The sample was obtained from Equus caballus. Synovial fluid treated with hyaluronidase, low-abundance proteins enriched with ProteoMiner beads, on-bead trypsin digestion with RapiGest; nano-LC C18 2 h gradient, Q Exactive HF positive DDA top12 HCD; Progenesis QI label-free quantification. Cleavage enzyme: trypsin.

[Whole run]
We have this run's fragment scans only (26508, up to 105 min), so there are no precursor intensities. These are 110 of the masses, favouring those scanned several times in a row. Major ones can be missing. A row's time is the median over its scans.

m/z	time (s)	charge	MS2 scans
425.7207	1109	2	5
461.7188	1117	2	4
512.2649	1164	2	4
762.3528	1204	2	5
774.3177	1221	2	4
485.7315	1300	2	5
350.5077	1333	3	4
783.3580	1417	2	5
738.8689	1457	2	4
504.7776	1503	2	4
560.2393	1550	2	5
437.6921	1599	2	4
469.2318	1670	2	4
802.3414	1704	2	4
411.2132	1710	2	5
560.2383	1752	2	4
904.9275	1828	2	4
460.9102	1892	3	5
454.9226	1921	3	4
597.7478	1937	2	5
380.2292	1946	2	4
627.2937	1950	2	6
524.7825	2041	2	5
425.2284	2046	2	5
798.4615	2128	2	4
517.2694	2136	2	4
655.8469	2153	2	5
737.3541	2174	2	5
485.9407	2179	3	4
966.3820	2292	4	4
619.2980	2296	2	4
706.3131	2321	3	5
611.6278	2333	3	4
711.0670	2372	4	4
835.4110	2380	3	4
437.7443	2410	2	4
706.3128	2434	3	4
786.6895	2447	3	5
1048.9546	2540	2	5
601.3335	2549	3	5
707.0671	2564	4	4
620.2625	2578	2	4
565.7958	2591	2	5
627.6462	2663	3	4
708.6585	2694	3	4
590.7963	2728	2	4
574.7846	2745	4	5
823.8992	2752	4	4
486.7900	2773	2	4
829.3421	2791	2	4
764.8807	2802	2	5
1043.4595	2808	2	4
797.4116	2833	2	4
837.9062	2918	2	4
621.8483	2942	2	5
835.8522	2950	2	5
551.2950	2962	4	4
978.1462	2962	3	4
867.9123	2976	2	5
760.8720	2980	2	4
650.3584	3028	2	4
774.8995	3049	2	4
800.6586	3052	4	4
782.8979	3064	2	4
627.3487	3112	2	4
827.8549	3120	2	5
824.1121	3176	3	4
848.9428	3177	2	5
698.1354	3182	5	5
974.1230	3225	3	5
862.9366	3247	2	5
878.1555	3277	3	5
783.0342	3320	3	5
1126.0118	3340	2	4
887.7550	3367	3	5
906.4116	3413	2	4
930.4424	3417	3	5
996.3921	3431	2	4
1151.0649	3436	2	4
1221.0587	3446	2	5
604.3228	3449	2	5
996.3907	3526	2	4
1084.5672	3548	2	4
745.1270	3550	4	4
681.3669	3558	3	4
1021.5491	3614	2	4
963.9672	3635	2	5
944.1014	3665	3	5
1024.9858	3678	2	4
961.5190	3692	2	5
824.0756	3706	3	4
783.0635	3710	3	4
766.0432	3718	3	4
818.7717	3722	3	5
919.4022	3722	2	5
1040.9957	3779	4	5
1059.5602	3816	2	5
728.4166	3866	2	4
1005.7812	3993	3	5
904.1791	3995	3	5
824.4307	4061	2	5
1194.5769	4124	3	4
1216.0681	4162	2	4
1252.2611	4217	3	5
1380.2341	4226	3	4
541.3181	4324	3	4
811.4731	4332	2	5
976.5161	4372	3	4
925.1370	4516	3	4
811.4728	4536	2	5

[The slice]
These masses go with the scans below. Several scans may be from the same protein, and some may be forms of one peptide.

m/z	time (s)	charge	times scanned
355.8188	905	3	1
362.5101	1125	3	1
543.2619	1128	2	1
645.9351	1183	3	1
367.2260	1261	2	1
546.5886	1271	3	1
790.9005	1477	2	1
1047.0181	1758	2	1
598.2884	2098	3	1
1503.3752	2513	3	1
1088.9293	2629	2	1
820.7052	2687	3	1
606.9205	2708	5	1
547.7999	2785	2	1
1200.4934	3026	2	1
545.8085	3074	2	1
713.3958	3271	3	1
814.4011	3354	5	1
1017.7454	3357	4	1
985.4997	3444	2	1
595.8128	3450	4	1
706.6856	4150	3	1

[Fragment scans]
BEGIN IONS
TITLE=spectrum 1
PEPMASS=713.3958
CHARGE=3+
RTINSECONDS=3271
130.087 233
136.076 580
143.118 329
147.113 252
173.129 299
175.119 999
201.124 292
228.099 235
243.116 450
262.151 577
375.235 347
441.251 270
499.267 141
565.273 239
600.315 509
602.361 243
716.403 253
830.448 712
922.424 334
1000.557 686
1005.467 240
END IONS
Likeliest peptide: TFLHTPGLASLGLNNNLLSR
Conf.: good
Protein: Insulin-like growth factor-binding protein complex acid labile subunit (IGFALS, A0A3Q2LBE4)
Ions assigned: internal-SL-CO 173.129, y(1) 175.119, internal-SL 201.124, y(2) 262.151, y(3) 375.235, b(4) 499.267, b(5) 600.315, y(5) 602.361, y(6) 716.403, y(7) 830.448, y(9) 1000.557

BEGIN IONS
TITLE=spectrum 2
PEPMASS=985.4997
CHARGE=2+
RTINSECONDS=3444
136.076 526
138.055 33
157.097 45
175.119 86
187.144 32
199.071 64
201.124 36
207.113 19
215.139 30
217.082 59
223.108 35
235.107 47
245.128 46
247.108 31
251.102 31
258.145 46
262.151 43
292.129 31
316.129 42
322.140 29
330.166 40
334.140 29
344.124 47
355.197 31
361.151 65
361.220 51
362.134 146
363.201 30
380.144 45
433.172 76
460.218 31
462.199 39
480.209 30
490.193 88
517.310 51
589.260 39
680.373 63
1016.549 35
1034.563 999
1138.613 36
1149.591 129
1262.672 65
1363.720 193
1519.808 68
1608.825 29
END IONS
Likeliest peptide: ESYAGVTLDPSGIYGVVSR
Conf.: firm
Protein: Complement C5 (C5, A0A9L0RMF3)
Ions assigned: imm. Y 136.076, internal-GV 157.097, y(1) 175.119, internal-TL-CO 187.144, b(2)-H2O 199.071, internal-VT 201.124, internal-YA-CO 207.113, internal-TL 215.139, b(2) 217.082, internal-SY-CO 223.108, internal-YA 235.107, y(2)-NH3 245.128, internal-SY 251.102, internal-GVT 258.145, y(2) 262.151, internal-YAG 292.129, internal-SYA 322.140, internal-TLD 330.166, internal-PSGI 355.197, y(3) 361.220, b(3)-H2O 362.134, b(3) 380.144, b(4)-H2O 433.172, b(5)-H2O 490.193, y(5) 517.310, b(6)-H2O 589.260, y(6) 680.373, y(10)-H2O 1016.549, y(10) 1034.563, y(11) 1149.591, y(12) 1262.672, y(13) 1363.720, y(15) 1519.808

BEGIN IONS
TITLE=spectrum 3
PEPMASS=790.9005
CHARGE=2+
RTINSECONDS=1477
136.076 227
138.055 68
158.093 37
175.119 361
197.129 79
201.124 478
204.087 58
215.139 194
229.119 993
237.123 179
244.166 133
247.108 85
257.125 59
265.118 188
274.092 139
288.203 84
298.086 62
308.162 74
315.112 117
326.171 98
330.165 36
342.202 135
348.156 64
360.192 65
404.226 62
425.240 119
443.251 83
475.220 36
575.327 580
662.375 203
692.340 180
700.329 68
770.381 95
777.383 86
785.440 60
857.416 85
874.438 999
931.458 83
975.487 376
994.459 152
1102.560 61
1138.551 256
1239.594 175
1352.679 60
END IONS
Likeliest peptide: VEITYTPSDGSQKR
Conf.: firm
Protein: isocitrate dehydrogenase (NADP(+)) (IDH1, A0A9L0TM63)
Ions assigned: imm. Y 136.076, y(1)-NH3 158.093, y(1) 175.119, internal-IT-H2O 197.129, a(2) 201.124, internal-IT 215.139, b(2) 229.119, internal-TY-CO 237.123, internal-TY-H2O 247.108, internal-TY 265.118, b(3) 342.202, b(4)-H2O 425.240, b(4) 443.251, y(5) 575.327, y(7) 777.383, y(8)-NH3 857.416, y(8) 874.438, y(9) 975.487, y(10) 1138.551, y(11) 1239.594, y(12) 1352.679

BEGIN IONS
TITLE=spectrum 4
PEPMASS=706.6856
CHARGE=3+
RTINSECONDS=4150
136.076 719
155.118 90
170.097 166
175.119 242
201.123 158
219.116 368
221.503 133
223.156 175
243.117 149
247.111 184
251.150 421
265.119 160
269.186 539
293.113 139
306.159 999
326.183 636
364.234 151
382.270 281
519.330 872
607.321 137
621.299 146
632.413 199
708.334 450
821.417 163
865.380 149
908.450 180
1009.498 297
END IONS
Likeliest peptide: M[Oxidation]VETTAYALLTSLSLSDMR
Conf.: good
Protein: Complement C5 (C5, A0A9L0RMF3)
Ions assigned: imm. Y 136.076, y(1) 175.119, internal-SL 201.123, a(2) 219.116, b(2) 247.111, y(2) 306.159, y(5) 621.299, y(6) 708.334, y(7) 821.417, b(8)-H2O 865.380, y(8) 908.450, y(9) 1009.498

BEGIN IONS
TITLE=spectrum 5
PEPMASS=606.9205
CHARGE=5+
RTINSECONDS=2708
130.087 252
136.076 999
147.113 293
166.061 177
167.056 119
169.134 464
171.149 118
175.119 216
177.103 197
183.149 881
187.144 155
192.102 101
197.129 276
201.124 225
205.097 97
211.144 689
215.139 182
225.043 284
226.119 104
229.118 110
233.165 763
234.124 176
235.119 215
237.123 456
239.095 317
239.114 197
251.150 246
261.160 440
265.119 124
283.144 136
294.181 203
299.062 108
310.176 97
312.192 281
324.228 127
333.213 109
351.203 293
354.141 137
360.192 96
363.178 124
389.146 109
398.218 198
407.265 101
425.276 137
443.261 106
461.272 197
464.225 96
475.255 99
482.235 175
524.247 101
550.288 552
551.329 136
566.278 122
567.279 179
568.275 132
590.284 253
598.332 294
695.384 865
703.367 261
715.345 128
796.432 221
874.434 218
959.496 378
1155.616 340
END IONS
Likeliest peptide: IPITYDNGFLFIHTDKPVYTPHQSVK
Conf.: firm
Protein: Complement C5 (C5, A0A9L0RMF3)
Ions assigned: y(1)-NH3 130.087, imm. Y 136.076, y(1) 147.113, internal-PV-CO 169.134, internal-GF-CO 177.103, a(2) 183.149, internal-IT-CO 187.144, internal-PV 197.129, internal-GF 205.097, b(2) 211.144, internal-IT 215.139, internal-FL-CO 233.165, internal-PH 235.119, internal-TY-CO 237.123, internal-HT 239.114, internal-IH 251.150, internal-FL 261.160, internal-TY 265.119, internal-PIT-H2O 294.181, internal-PIT 312.192, b(3) 324.228, y(3) 333.213, internal-HTD 354.141, internal-PVY 360.192, internal-PHQ 363.178, internal-FIH 398.218, b(4)-H2O 407.265, b(4) 425.276, y(4)-H2O 443.261, y(4) 461.272, internal-TPHQ 464.225, internal-PITY 475.255, internal-HTDK 482.235, internal-PITYD 590.284, y(5) 598.332, y(6) 695.384, b(6) 703.367, y(7) 796.432, b(8) 874.434, y(8) 959.496, y(10) 1155.616

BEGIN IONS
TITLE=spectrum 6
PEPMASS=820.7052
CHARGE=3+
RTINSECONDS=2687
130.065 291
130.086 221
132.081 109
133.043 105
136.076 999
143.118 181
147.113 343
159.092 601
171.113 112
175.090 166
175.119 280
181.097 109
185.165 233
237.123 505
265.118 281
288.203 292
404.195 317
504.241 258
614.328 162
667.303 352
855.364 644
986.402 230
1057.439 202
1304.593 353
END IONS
Likeliest peptide: TYLVHNFEEGGGVAMGMYNQDK
Conf.: good
Protein: isocitrate dehydrogenase (NADP(+)) (IDH1, A0A9L0TM63)
Ions assigned: y(1)-NH3 130.086, imm. Y 136.076, internal-VA-CO 143.118, y(1) 147.113, internal-VA 171.113, a(2) 237.123, b(2) 265.118, y(4) 504.241, b(5) 614.328, y(5) 667.303, y(7) 855.364, y(8) 986.402, y(9) 1057.439, b(12) 1304.593

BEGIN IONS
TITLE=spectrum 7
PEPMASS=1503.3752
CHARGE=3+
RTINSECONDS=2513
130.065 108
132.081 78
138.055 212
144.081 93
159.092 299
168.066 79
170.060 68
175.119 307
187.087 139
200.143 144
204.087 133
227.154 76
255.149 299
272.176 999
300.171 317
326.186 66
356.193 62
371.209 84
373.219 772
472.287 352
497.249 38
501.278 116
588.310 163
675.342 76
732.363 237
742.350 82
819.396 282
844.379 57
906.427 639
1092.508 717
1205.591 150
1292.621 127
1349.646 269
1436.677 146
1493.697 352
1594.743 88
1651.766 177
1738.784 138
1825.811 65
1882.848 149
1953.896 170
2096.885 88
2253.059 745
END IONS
Likeliest peptide: none found

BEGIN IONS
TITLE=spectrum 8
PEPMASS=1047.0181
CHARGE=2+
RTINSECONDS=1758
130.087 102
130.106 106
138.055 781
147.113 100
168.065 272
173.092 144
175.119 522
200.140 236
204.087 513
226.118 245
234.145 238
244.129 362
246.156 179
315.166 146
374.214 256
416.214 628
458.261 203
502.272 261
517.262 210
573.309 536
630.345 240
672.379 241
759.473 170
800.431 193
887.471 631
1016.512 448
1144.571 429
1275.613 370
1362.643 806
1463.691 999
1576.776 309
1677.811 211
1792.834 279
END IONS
Likeliest peptide: TAKDTLTSMQESQVAQQAR
Conf.: firm
Protein: Apolipoprotein C-III (APOC3, P0DN28)
Ions assigned: b(2) 173.092, y(1) 175.119, internal-AK 200.140, internal-KD 244.129, y(2) 246.156, internal-AKD 315.166, y(3) 374.214, b(4) 416.214, internal-KDTL 458.261, y(4) 502.272, b(5) 517.262, y(5) 573.309, b(6) 630.345, y(6) 672.379, y(7) 800.431, y(8) 887.471, y(9) 1016.512, y(10) 1144.571, y(11) 1275.613, y(12) 1362.643, y(13) 1463.691, y(14) 1576.776, y(15) 1677.811, y(16) 1792.834

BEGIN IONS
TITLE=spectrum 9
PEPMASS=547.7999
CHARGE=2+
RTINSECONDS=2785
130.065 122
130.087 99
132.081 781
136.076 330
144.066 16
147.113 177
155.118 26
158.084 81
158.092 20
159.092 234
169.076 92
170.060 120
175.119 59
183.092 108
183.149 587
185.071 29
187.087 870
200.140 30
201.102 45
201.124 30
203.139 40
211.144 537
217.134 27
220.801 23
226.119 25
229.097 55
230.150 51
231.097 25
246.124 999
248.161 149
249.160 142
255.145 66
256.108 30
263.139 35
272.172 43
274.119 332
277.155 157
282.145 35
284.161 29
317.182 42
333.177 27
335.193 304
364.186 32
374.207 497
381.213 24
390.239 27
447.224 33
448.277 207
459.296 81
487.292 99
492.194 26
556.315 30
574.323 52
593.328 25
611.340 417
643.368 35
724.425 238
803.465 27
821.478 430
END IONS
Likeliest peptide: SWPLYLSTK
Conf.: firm
Protein: isocitrate dehydrogenase (NADP(+)) (IDH1, A0A9L0TM63)
Ions assigned: y(1)-NH3 130.087, imm. Y 136.076, y(1) 147.113, imm. W 159.092, internal-PL-CO 183.149, internal-LS 201.124, internal-PL 211.144, y(2)-H2O 230.150, a(2) 246.124, y(2) 248.161, internal-LY-CO 249.160, b(2)-H2O 256.108, b(2) 274.119, internal-LY 277.155, y(3)-H2O 317.182, y(3) 335.193, internal-YLS 364.186, internal-PLY 374.207, internal-LYL 390.239, y(4) 448.277, internal-PLYL 487.292, internal-PLYLS 574.323, y(5)-H2O 593.328, y(5) 611.340, y(6) 724.425, y(7)-H2O 803.465, y(7) 821.478

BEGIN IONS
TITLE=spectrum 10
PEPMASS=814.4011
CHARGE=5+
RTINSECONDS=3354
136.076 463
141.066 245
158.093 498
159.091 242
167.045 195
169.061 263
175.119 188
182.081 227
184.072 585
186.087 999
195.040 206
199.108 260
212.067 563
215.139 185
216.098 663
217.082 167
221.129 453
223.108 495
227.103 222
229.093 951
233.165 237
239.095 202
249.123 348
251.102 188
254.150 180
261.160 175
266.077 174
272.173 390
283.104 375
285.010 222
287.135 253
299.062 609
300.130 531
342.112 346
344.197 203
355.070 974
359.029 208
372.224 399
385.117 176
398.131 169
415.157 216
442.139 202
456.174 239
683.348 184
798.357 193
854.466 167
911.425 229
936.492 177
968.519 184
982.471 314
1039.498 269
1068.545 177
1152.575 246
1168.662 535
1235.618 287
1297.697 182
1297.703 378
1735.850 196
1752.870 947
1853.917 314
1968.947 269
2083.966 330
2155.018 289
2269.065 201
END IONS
Likeliest peptide: NNADVFHLAGLTFLTNANADDTPENDEPC[Carbamidomethyl]KEILRPR
Conf.: good
Protein: Complement C5 (C5, A0A9L0RMF3)
Ions assigned: y(1)-NH3 158.093, y(1) 175.119, internal-NA 186.087, internal-TP 199.108, b(2)-NH3 212.067, internal-LT 215.139, internal-TN 216.098, internal-DT 217.082, internal-TF-CO 221.129, internal-PE 227.103, b(2) 229.093, internal-FL-CO 233.165, internal-TF 249.123, internal-FL 261.160, y(2) 272.173, b(3)-NH3 283.104, internal-TNA 287.135, b(3) 300.130, b(4)-NH3 398.131, b(4) 415.157, internal-PEND 456.174, b(7) 798.357, b(8) 911.425, b(9) 982.471, b(10) 1039.498, b(11) 1152.575, y(9) 1168.662, b(12)-H2O 1235.618, y(10) 1297.703, y(14)-NH3 1735.850, y(14) 1752.870, y(15) 1853.917, y(16) 1968.947, y(17) 2083.966, y(18) 2155.018, y(19) 2269.065

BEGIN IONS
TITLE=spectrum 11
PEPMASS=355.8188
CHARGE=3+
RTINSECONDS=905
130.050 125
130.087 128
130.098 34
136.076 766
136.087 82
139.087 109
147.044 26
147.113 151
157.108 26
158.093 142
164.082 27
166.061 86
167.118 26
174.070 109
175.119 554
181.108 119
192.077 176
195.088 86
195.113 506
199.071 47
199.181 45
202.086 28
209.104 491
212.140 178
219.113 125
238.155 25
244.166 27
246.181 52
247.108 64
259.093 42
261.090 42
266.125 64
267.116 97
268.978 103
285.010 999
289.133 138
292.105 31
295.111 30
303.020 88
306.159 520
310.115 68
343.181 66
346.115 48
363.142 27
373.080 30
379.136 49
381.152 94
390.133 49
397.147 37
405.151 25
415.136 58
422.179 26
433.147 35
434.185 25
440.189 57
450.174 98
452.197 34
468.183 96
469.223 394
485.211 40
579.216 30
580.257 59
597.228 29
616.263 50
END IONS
Likeliest peptide: AHGDSEYMR
Conf.: firm
Protein: Complement C5 (C5, A0A9L0RMF3)
Ions assigned: imm. Y 136.076, y(1)-H2O 157.108, y(1)-NH3 158.093, y(1) 175.119, a(2) 181.108, internal-HG 195.088, b(2) 209.104, b(3) 266.125, internal-YM-CO 267.116, y(2)-NH3 289.133, internal-YM 295.111, y(2) 306.159, internal-HGD 310.115, b(4)-H2O 363.142, b(4) 381.152, internal-HGDS 397.147, a(5) 440.189, b(5)-H2O 450.174, y(3)-NH3 452.197, b(5) 468.183, y(3) 469.223, b(6)-H2O 579.216, y(4)-H2O 580.257, b(6) 597.228

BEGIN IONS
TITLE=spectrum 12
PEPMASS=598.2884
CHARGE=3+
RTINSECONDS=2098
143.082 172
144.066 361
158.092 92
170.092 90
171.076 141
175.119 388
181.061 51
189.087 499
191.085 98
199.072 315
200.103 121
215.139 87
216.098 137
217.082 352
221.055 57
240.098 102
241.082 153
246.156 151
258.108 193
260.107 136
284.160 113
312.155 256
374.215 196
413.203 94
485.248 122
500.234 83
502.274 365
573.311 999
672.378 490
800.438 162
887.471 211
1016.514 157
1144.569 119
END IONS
Relative to scan 8, the neutral mass is about 300.18 Da lighter. The peaks in common include that scan's y(3), y(4), y(5), y(6), y(7), y(8), y(9) and y(10). Shifted by that mass: that scan's b(5) to 217.082 (b(2) here).
Likeliest peptide: DTLTSMQESQVAQQAR
Conf.: firm
Protein: Apolipoprotein C-III (APOC3, P0DN28)
Ions assigned: y(1)-NH3 158.092, y(1) 175.119, a(2) 189.087, b(2)-H2O 199.072, internal-AQ 200.103, internal-TL 215.139, internal-SQ 216.098, b(2) 217.082, internal-QE-H2O 240.098, y(2) 246.156, internal-QE 258.108, internal-MQ 260.107, b(3)-H2O 312.155, y(3) 374.215, b(4)-H2O 413.203, y(4)-NH3 485.248, b(5)-H2O 500.234, y(4) 502.274, y(5) 573.311, y(6) 672.378, y(7) 800.438, y(8) 887.471, y(9) 1016.514, y(10) 1144.569

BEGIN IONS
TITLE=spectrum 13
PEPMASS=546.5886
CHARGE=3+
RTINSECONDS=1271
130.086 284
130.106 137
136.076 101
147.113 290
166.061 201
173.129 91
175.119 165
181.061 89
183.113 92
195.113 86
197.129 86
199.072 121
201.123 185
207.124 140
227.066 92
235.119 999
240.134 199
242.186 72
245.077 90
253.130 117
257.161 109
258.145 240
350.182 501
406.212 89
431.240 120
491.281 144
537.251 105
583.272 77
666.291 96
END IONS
Likeliest peptide: EDLKDDQKEMMQK
Conf.: good
Protein: Complement C5 (C5, A0A9L0RMF3)
Ions assigned: y(1)-NH3 130.086, y(1) 147.113, b(2)-H2O 227.066, b(4)-NH3²⁺ 235.119, internal-LK 242.186, b(2) 245.077, y(2)-H2O 257.161, y(2)-NH3 258.145, y(3) 406.212, y(4) 537.251, b(5)-H2O 583.272, y(5) 666.291

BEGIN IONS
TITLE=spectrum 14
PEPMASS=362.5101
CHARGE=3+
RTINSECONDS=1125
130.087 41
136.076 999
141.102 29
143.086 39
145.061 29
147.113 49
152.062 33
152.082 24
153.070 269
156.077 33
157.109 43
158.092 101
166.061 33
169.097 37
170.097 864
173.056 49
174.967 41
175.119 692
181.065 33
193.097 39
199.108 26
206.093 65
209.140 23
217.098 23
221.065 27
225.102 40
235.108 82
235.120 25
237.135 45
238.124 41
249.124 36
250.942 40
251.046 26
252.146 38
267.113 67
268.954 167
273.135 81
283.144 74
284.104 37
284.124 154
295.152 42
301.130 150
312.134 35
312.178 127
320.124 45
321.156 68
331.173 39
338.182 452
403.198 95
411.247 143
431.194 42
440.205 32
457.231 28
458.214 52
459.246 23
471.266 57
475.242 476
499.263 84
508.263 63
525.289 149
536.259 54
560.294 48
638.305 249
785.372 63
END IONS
Likeliest peptide: KGDFYHYR
Conf.: firm
Protein: Complement C5 (C5, A0A9L0RMF3)
Ions assigned: imm. Y 136.076, internal-GD-CO 145.061, y(1)-H2O 157.109, y(1)-NH3 158.092, b(2)-NH3 169.097, internal-GD 173.056, y(1) 175.119, y(3)²⁺ 238.124, internal-YH-CO 273.135, b(3)-H2O 283.144, b(3)-NH3 284.124, internal-YH 301.130, internal-GDF 320.124, y(2)-NH3 321.156, y(2) 338.182, b(4)-NH3 431.194, y(3)-H2O 457.231, y(3)-NH3 458.214, y(3) 475.242, y(4) 638.305, y(5) 785.372

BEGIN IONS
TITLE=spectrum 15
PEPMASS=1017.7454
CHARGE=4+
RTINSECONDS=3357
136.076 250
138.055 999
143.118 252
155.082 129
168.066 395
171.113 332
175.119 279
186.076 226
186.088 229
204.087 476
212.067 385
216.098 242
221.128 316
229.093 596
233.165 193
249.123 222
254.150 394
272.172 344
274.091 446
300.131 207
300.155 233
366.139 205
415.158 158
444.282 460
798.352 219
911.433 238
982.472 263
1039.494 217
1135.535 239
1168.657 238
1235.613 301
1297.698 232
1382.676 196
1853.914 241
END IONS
The same neutral mass as scan 10, in a different charge state and at about the same time. Shared peaks include scan 10's b(8), b(9), b(10), y(1), y(2), y(9), y(10) and y(15).
Likeliest peptide: NNADVFHLAGLTFLTNANADDTPENDEPC[Carbamidomethyl]KEILRPR
Conf.: good
Protein: Complement C5 (C5, A0A9L0RMF3)
Ions assigned: internal-GL-CO 143.118, internal-GL 171.113, y(1) 175.119, internal-NA 186.088, b(2)-NH3 212.067, internal-TN 216.098, internal-TF-CO 221.128, b(2) 229.093, internal-TF 249.123, y(2) 272.172, b(3) 300.131, b(4) 415.158, b(7) 798.352, b(8) 911.433, b(9) 982.472, b(10) 1039.494, b(11)-NH3 1135.535, y(9) 1168.657, b(12)-H2O 1235.613, y(10) 1297.698, b(13)-H2O 1382.676, y(15) 1853.914

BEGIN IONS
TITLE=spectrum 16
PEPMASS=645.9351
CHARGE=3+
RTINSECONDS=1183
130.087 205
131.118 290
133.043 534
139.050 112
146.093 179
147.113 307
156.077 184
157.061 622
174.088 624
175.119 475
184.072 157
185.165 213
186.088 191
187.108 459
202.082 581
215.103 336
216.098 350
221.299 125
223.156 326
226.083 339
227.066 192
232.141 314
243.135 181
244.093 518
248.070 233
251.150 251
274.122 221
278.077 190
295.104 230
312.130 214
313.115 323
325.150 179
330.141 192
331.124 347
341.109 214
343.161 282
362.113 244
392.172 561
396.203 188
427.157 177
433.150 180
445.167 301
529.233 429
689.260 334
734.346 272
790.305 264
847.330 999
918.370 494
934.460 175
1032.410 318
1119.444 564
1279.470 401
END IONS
Likeliest peptide: NSQDVIC[Carbamidomethyl]SNAGTC[Carbamidomethyl]HC[Carbamidomethyl]GR
Conf.: firm
Protein: Integrin beta-like protein 1 (ITGBL1, A0A9L0SZM1)
Ions assigned: imm. C(cam) 133.043, a(2) 174.088, y(1) 175.119, b(2)-H2O 184.072, internal-NA 186.088, internal-DV-CO 187.108, b(2) 202.082, internal-DV 215.103, internal-SQ 216.098, y(2) 232.141, internal-QD 244.093, internal-C[Carbamidomethyl]S 248.070, internal-IC[Carbamidomethyl] 274.122, b(3)-H2O 312.130, b(3)-NH3 313.115, b(3) 330.141, internal-SQD 331.124, internal-QDV 343.161, internal-C[Carbamidomethyl]SN 362.113, y(3) 392.172, b(4)-H2O 427.157, internal-C[Carbamidomethyl]SNA 433.150, b(4) 445.167, y(4) 529.233, y(5) 689.260, y(6) 790.305, y(7) 847.330, y(8) 918.370, y(9) 1032.410, y(10) 1119.444, y(11) 1279.470

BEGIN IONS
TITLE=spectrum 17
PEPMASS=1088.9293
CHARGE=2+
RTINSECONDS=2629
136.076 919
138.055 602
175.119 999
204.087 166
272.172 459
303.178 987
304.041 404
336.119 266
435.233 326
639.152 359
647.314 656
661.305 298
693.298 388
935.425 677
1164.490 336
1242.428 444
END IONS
Likeliest peptide: C[Pyro-carbamidomethyl]C[Carbamidomethyl]YDGAFRNDLETC[Carbamidomethyl]EQR
Conf.: tentative
Protein: Complement C5 (C5, A0A9L0RMF3), if the peptide is right
Ions assigned: imm. Y 136.076, y(1) 175.119, y(2) 303.178, b(2) 304.041, internal-YDG 336.119, b(5) 639.152, y(5) 693.298, y(7) 935.425, y(9) 1164.490, b(10) 1242.428

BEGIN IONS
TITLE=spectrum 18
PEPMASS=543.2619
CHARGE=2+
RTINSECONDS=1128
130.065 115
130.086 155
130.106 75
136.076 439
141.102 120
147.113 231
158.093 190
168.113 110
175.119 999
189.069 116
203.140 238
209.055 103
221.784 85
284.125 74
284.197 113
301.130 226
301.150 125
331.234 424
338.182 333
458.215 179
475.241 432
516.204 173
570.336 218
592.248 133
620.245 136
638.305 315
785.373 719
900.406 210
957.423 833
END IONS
Same neutral mass as scan 14, in a different charge state and at about the same time. Recurring here: that scan's y(1), y(2), y(3), y(4) and y(5).
Likeliest peptide: KGDFYHYR
Conf.: firm
Protein: Complement C5 (C5, A0A9L0RMF3)
Ions assigned: imm. Y 136.076, y(1)-NH3 158.093, b(2)-H2O 168.113, y(1) 175.119, b(3)-NH3 284.125, internal-YH 301.130, b(3) 301.150, y(2) 338.182, y(3)-NH3 458.215, y(3) 475.241, y(4) 638.305, y(5) 785.373, y(6) 900.406, y(7) 957.423

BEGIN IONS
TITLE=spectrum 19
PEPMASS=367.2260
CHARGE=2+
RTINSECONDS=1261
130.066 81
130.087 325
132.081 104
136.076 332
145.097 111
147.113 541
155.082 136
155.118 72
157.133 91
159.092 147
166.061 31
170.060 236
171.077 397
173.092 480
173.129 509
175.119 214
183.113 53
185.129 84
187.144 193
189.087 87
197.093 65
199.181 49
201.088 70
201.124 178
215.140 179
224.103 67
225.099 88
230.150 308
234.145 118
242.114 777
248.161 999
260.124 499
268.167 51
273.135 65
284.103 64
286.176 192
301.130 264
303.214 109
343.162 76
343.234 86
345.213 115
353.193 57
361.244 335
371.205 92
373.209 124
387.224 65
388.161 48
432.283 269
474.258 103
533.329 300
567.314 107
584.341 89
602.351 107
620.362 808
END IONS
Likeliest peptide: ISTALTK
Conf.: firm
Protein: Complement C5 (C5, A0A9L0RMF3)
Ions assigned: y(1)-NH3 130.087, internal-TA-CO 145.097, y(1) 147.113, internal-TA-H2O 155.082, internal-AL-CO 157.133, internal-ST-H2O 171.077, internal-TA 173.092, a(2) 173.129, b(2)-H2O 183.113, internal-AL 185.129, internal-LT-CO 187.144, internal-ST 189.087, b(2) 201.124, internal-LT 215.140, y(2)-H2O 230.150, internal-STA-H2O 242.114, y(2) 248.161, internal-STA 260.124, internal-TAL-H2O 268.167, internal-TAL 286.176, y(3)-H2O 343.234, a(4) 345.213, y(3) 361.244, b(4) 373.209, internal-TALT 387.224, y(4) 432.283, y(5) 533.329, y(6)-H2O 602.351, y(6) 620.362

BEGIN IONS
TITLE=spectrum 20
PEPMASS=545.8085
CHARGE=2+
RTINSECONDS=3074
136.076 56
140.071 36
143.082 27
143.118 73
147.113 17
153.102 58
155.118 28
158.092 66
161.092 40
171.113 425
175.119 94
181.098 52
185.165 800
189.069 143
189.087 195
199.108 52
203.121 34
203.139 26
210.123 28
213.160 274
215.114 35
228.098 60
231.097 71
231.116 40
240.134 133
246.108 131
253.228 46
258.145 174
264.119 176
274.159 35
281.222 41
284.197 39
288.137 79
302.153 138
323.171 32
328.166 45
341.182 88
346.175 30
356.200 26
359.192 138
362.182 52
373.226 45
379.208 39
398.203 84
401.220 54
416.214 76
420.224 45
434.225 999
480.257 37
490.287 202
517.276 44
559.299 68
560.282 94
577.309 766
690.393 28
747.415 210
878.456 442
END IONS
Likeliest peptide: LVMGIPTFGR
Conf.: firm
Protein: Chitinase-3-like protein 1 (CHI3L1, A0A3Q2LG11)
Ions assigned: internal-GI-CO 143.118, y(1)-NH3 158.092, internal-GI 171.113, y(1) 175.119, internal-PT-H2O 181.098, a(2) 185.165, internal-MG 189.069, internal-PT 199.108, internal-VM-CO 203.121, b(2) 213.160, y(2)-NH3 215.114, internal-VM 231.116, internal-VMG 288.137, internal-MGI 302.153, internal-PTF-H2O 328.166, internal-PTF 346.175, y(3)-NH3 362.182, a(4) 373.226, y(3) 379.208, b(4) 401.220, y(4) 480.257, y(5)-H2O 559.299, y(5)-NH3 560.282, y(5) 577.309, y(6) 690.393, y(7) 747.415, y(8) 878.456

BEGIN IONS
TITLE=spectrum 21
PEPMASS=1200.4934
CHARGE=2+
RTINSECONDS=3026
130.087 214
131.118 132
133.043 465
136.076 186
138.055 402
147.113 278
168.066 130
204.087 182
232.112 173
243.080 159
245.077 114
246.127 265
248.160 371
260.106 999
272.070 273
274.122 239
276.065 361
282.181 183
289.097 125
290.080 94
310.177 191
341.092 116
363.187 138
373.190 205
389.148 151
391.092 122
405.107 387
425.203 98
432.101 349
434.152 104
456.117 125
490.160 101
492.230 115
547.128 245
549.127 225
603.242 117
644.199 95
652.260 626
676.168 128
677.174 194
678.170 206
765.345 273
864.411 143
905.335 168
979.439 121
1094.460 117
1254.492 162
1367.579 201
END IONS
Likeliest peptide: none found

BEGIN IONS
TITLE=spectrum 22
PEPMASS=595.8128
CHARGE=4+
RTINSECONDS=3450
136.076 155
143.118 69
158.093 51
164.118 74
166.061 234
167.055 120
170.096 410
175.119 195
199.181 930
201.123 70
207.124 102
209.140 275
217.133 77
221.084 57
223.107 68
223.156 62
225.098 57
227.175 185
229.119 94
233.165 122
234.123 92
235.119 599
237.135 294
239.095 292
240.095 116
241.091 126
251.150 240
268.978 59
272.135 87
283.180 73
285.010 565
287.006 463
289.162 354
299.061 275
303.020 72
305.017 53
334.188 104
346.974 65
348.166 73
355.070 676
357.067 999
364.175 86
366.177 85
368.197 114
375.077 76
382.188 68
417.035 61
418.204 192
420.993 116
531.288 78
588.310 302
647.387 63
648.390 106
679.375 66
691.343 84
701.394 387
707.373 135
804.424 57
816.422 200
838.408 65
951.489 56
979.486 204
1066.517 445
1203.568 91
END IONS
Likeliest peptide: LIFPHVELDLHSYDLGIENR
Conf.: firm
Protein: isocitrate dehydrogenase (NADP(+)) (IDH1, A0A9L0TM63)
Ions assigned: imm. Y 136.076, y(1)-NH3 158.093, y(1) 175.119, a(2) 199.181, b(2) 227.175, y(2)-NH3 272.135, y(2) 289.162, internal-PHV 334.188, internal-HVE-H2O 348.166, internal-HVE 366.177, internal-FPH 382.188, y(3) 418.204, y(4) 531.288, y(5) 588.310, internal-PHVELD 691.343, y(6) 701.394, y(7) 816.422, y(8) 979.486, y(9) 1066.517, y(10) 1203.568

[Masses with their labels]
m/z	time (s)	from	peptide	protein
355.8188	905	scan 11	AHGDSEYMR	Complement C5 (A0A9L0RMF3)
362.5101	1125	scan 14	KGDFYHYR	Complement C5 (A0A9L0RMF3)
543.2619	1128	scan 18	KGDFYHYR	Complement C5 (A0A9L0RMF3)
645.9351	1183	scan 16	NSQDVIC[Carbamidomethyl]SNAGTC[Carbamidomethyl]HC[Carbamidomethyl]GR	ITGBL1
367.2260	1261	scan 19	ISTALTK	Complement C5 (A0A9L0RMF3)
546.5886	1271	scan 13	EDLKDDQKEMMQK	Complement C5 (A0A9L0RMF3)
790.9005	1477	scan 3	VEITYTPSDGSQKR	IDH1
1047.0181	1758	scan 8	TAKDTLTSMQESQVAQQAR	APOC3
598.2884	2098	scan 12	DTLTSMQESQVAQQAR	APOC3
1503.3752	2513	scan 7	unknown	-
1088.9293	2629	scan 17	C[Pyro-carbamidomethyl]C[Carbamidomethyl]YDGAFRNDLETC[Carbamidomethyl]EQR (only a guess)	Complement C5 (A0A9L0RMF3), if the peptide is right
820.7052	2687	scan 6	TYLVHNFEEGGGVAMGMYNQDK	IDH1
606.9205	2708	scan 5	IPITYDNGFLFIHTDKPVYTPHQSVK	Complement C5 (A0A9L0RMF3)
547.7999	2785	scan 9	SWPLYLSTK	IDH1
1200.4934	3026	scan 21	unknown	-
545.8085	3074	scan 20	LVMGIPTFGR	CHI3L1
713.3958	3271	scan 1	TFLHTPGLASLGLNNNLLSR	IGFALS
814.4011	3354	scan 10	NNADVFHLAGLTFLTNANADDTPENDEPC[Carbamidomethyl]KEILRPR	Complement C5 (A0A9L0RMF3)
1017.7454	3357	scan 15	NNADVFHLAGLTFLTNANADDTPENDEPC[Carbamidomethyl]KEILRPR	Complement C5 (A0A9L0RMF3)
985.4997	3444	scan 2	ESYAGVTLDPSGIYGVVSR	Complement C5 (A0A9L0RMF3)
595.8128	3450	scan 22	LIFPHVELDLHSYDLGIENR	IDH1
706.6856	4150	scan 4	M[Oxidation]VETTAYALLTSLSLSDMR	Complement C5 (A0A9L0RMF3)

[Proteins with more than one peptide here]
- Scans 2, 4, 5, 10, 11, 13, 14, 15, 18 and 19: 8 peptides of Complement C5 (C5, A0A9L0RMF3). These scans cover residues 117-142, 273-285, 641-676, 937-955, 1164-1170, 1247-1265, 1320-1327 and 1393-1401 of its 1679 residues. Scan 17 may belong here too.
- Scans 3, 6, 9 and 22: 4 peptides of isocitrate dehydrogenase (NADP(+)) (IDH1, A0A9L0TM63). These scans cover residues 257-276, 379-414 and 431-439 of its 641 residues.
- Scans 8 and 12: 2 peptides of Apolipoprotein C-III (APOC3, P0DN28). These scans cover residues 40-58 of its 97 residues.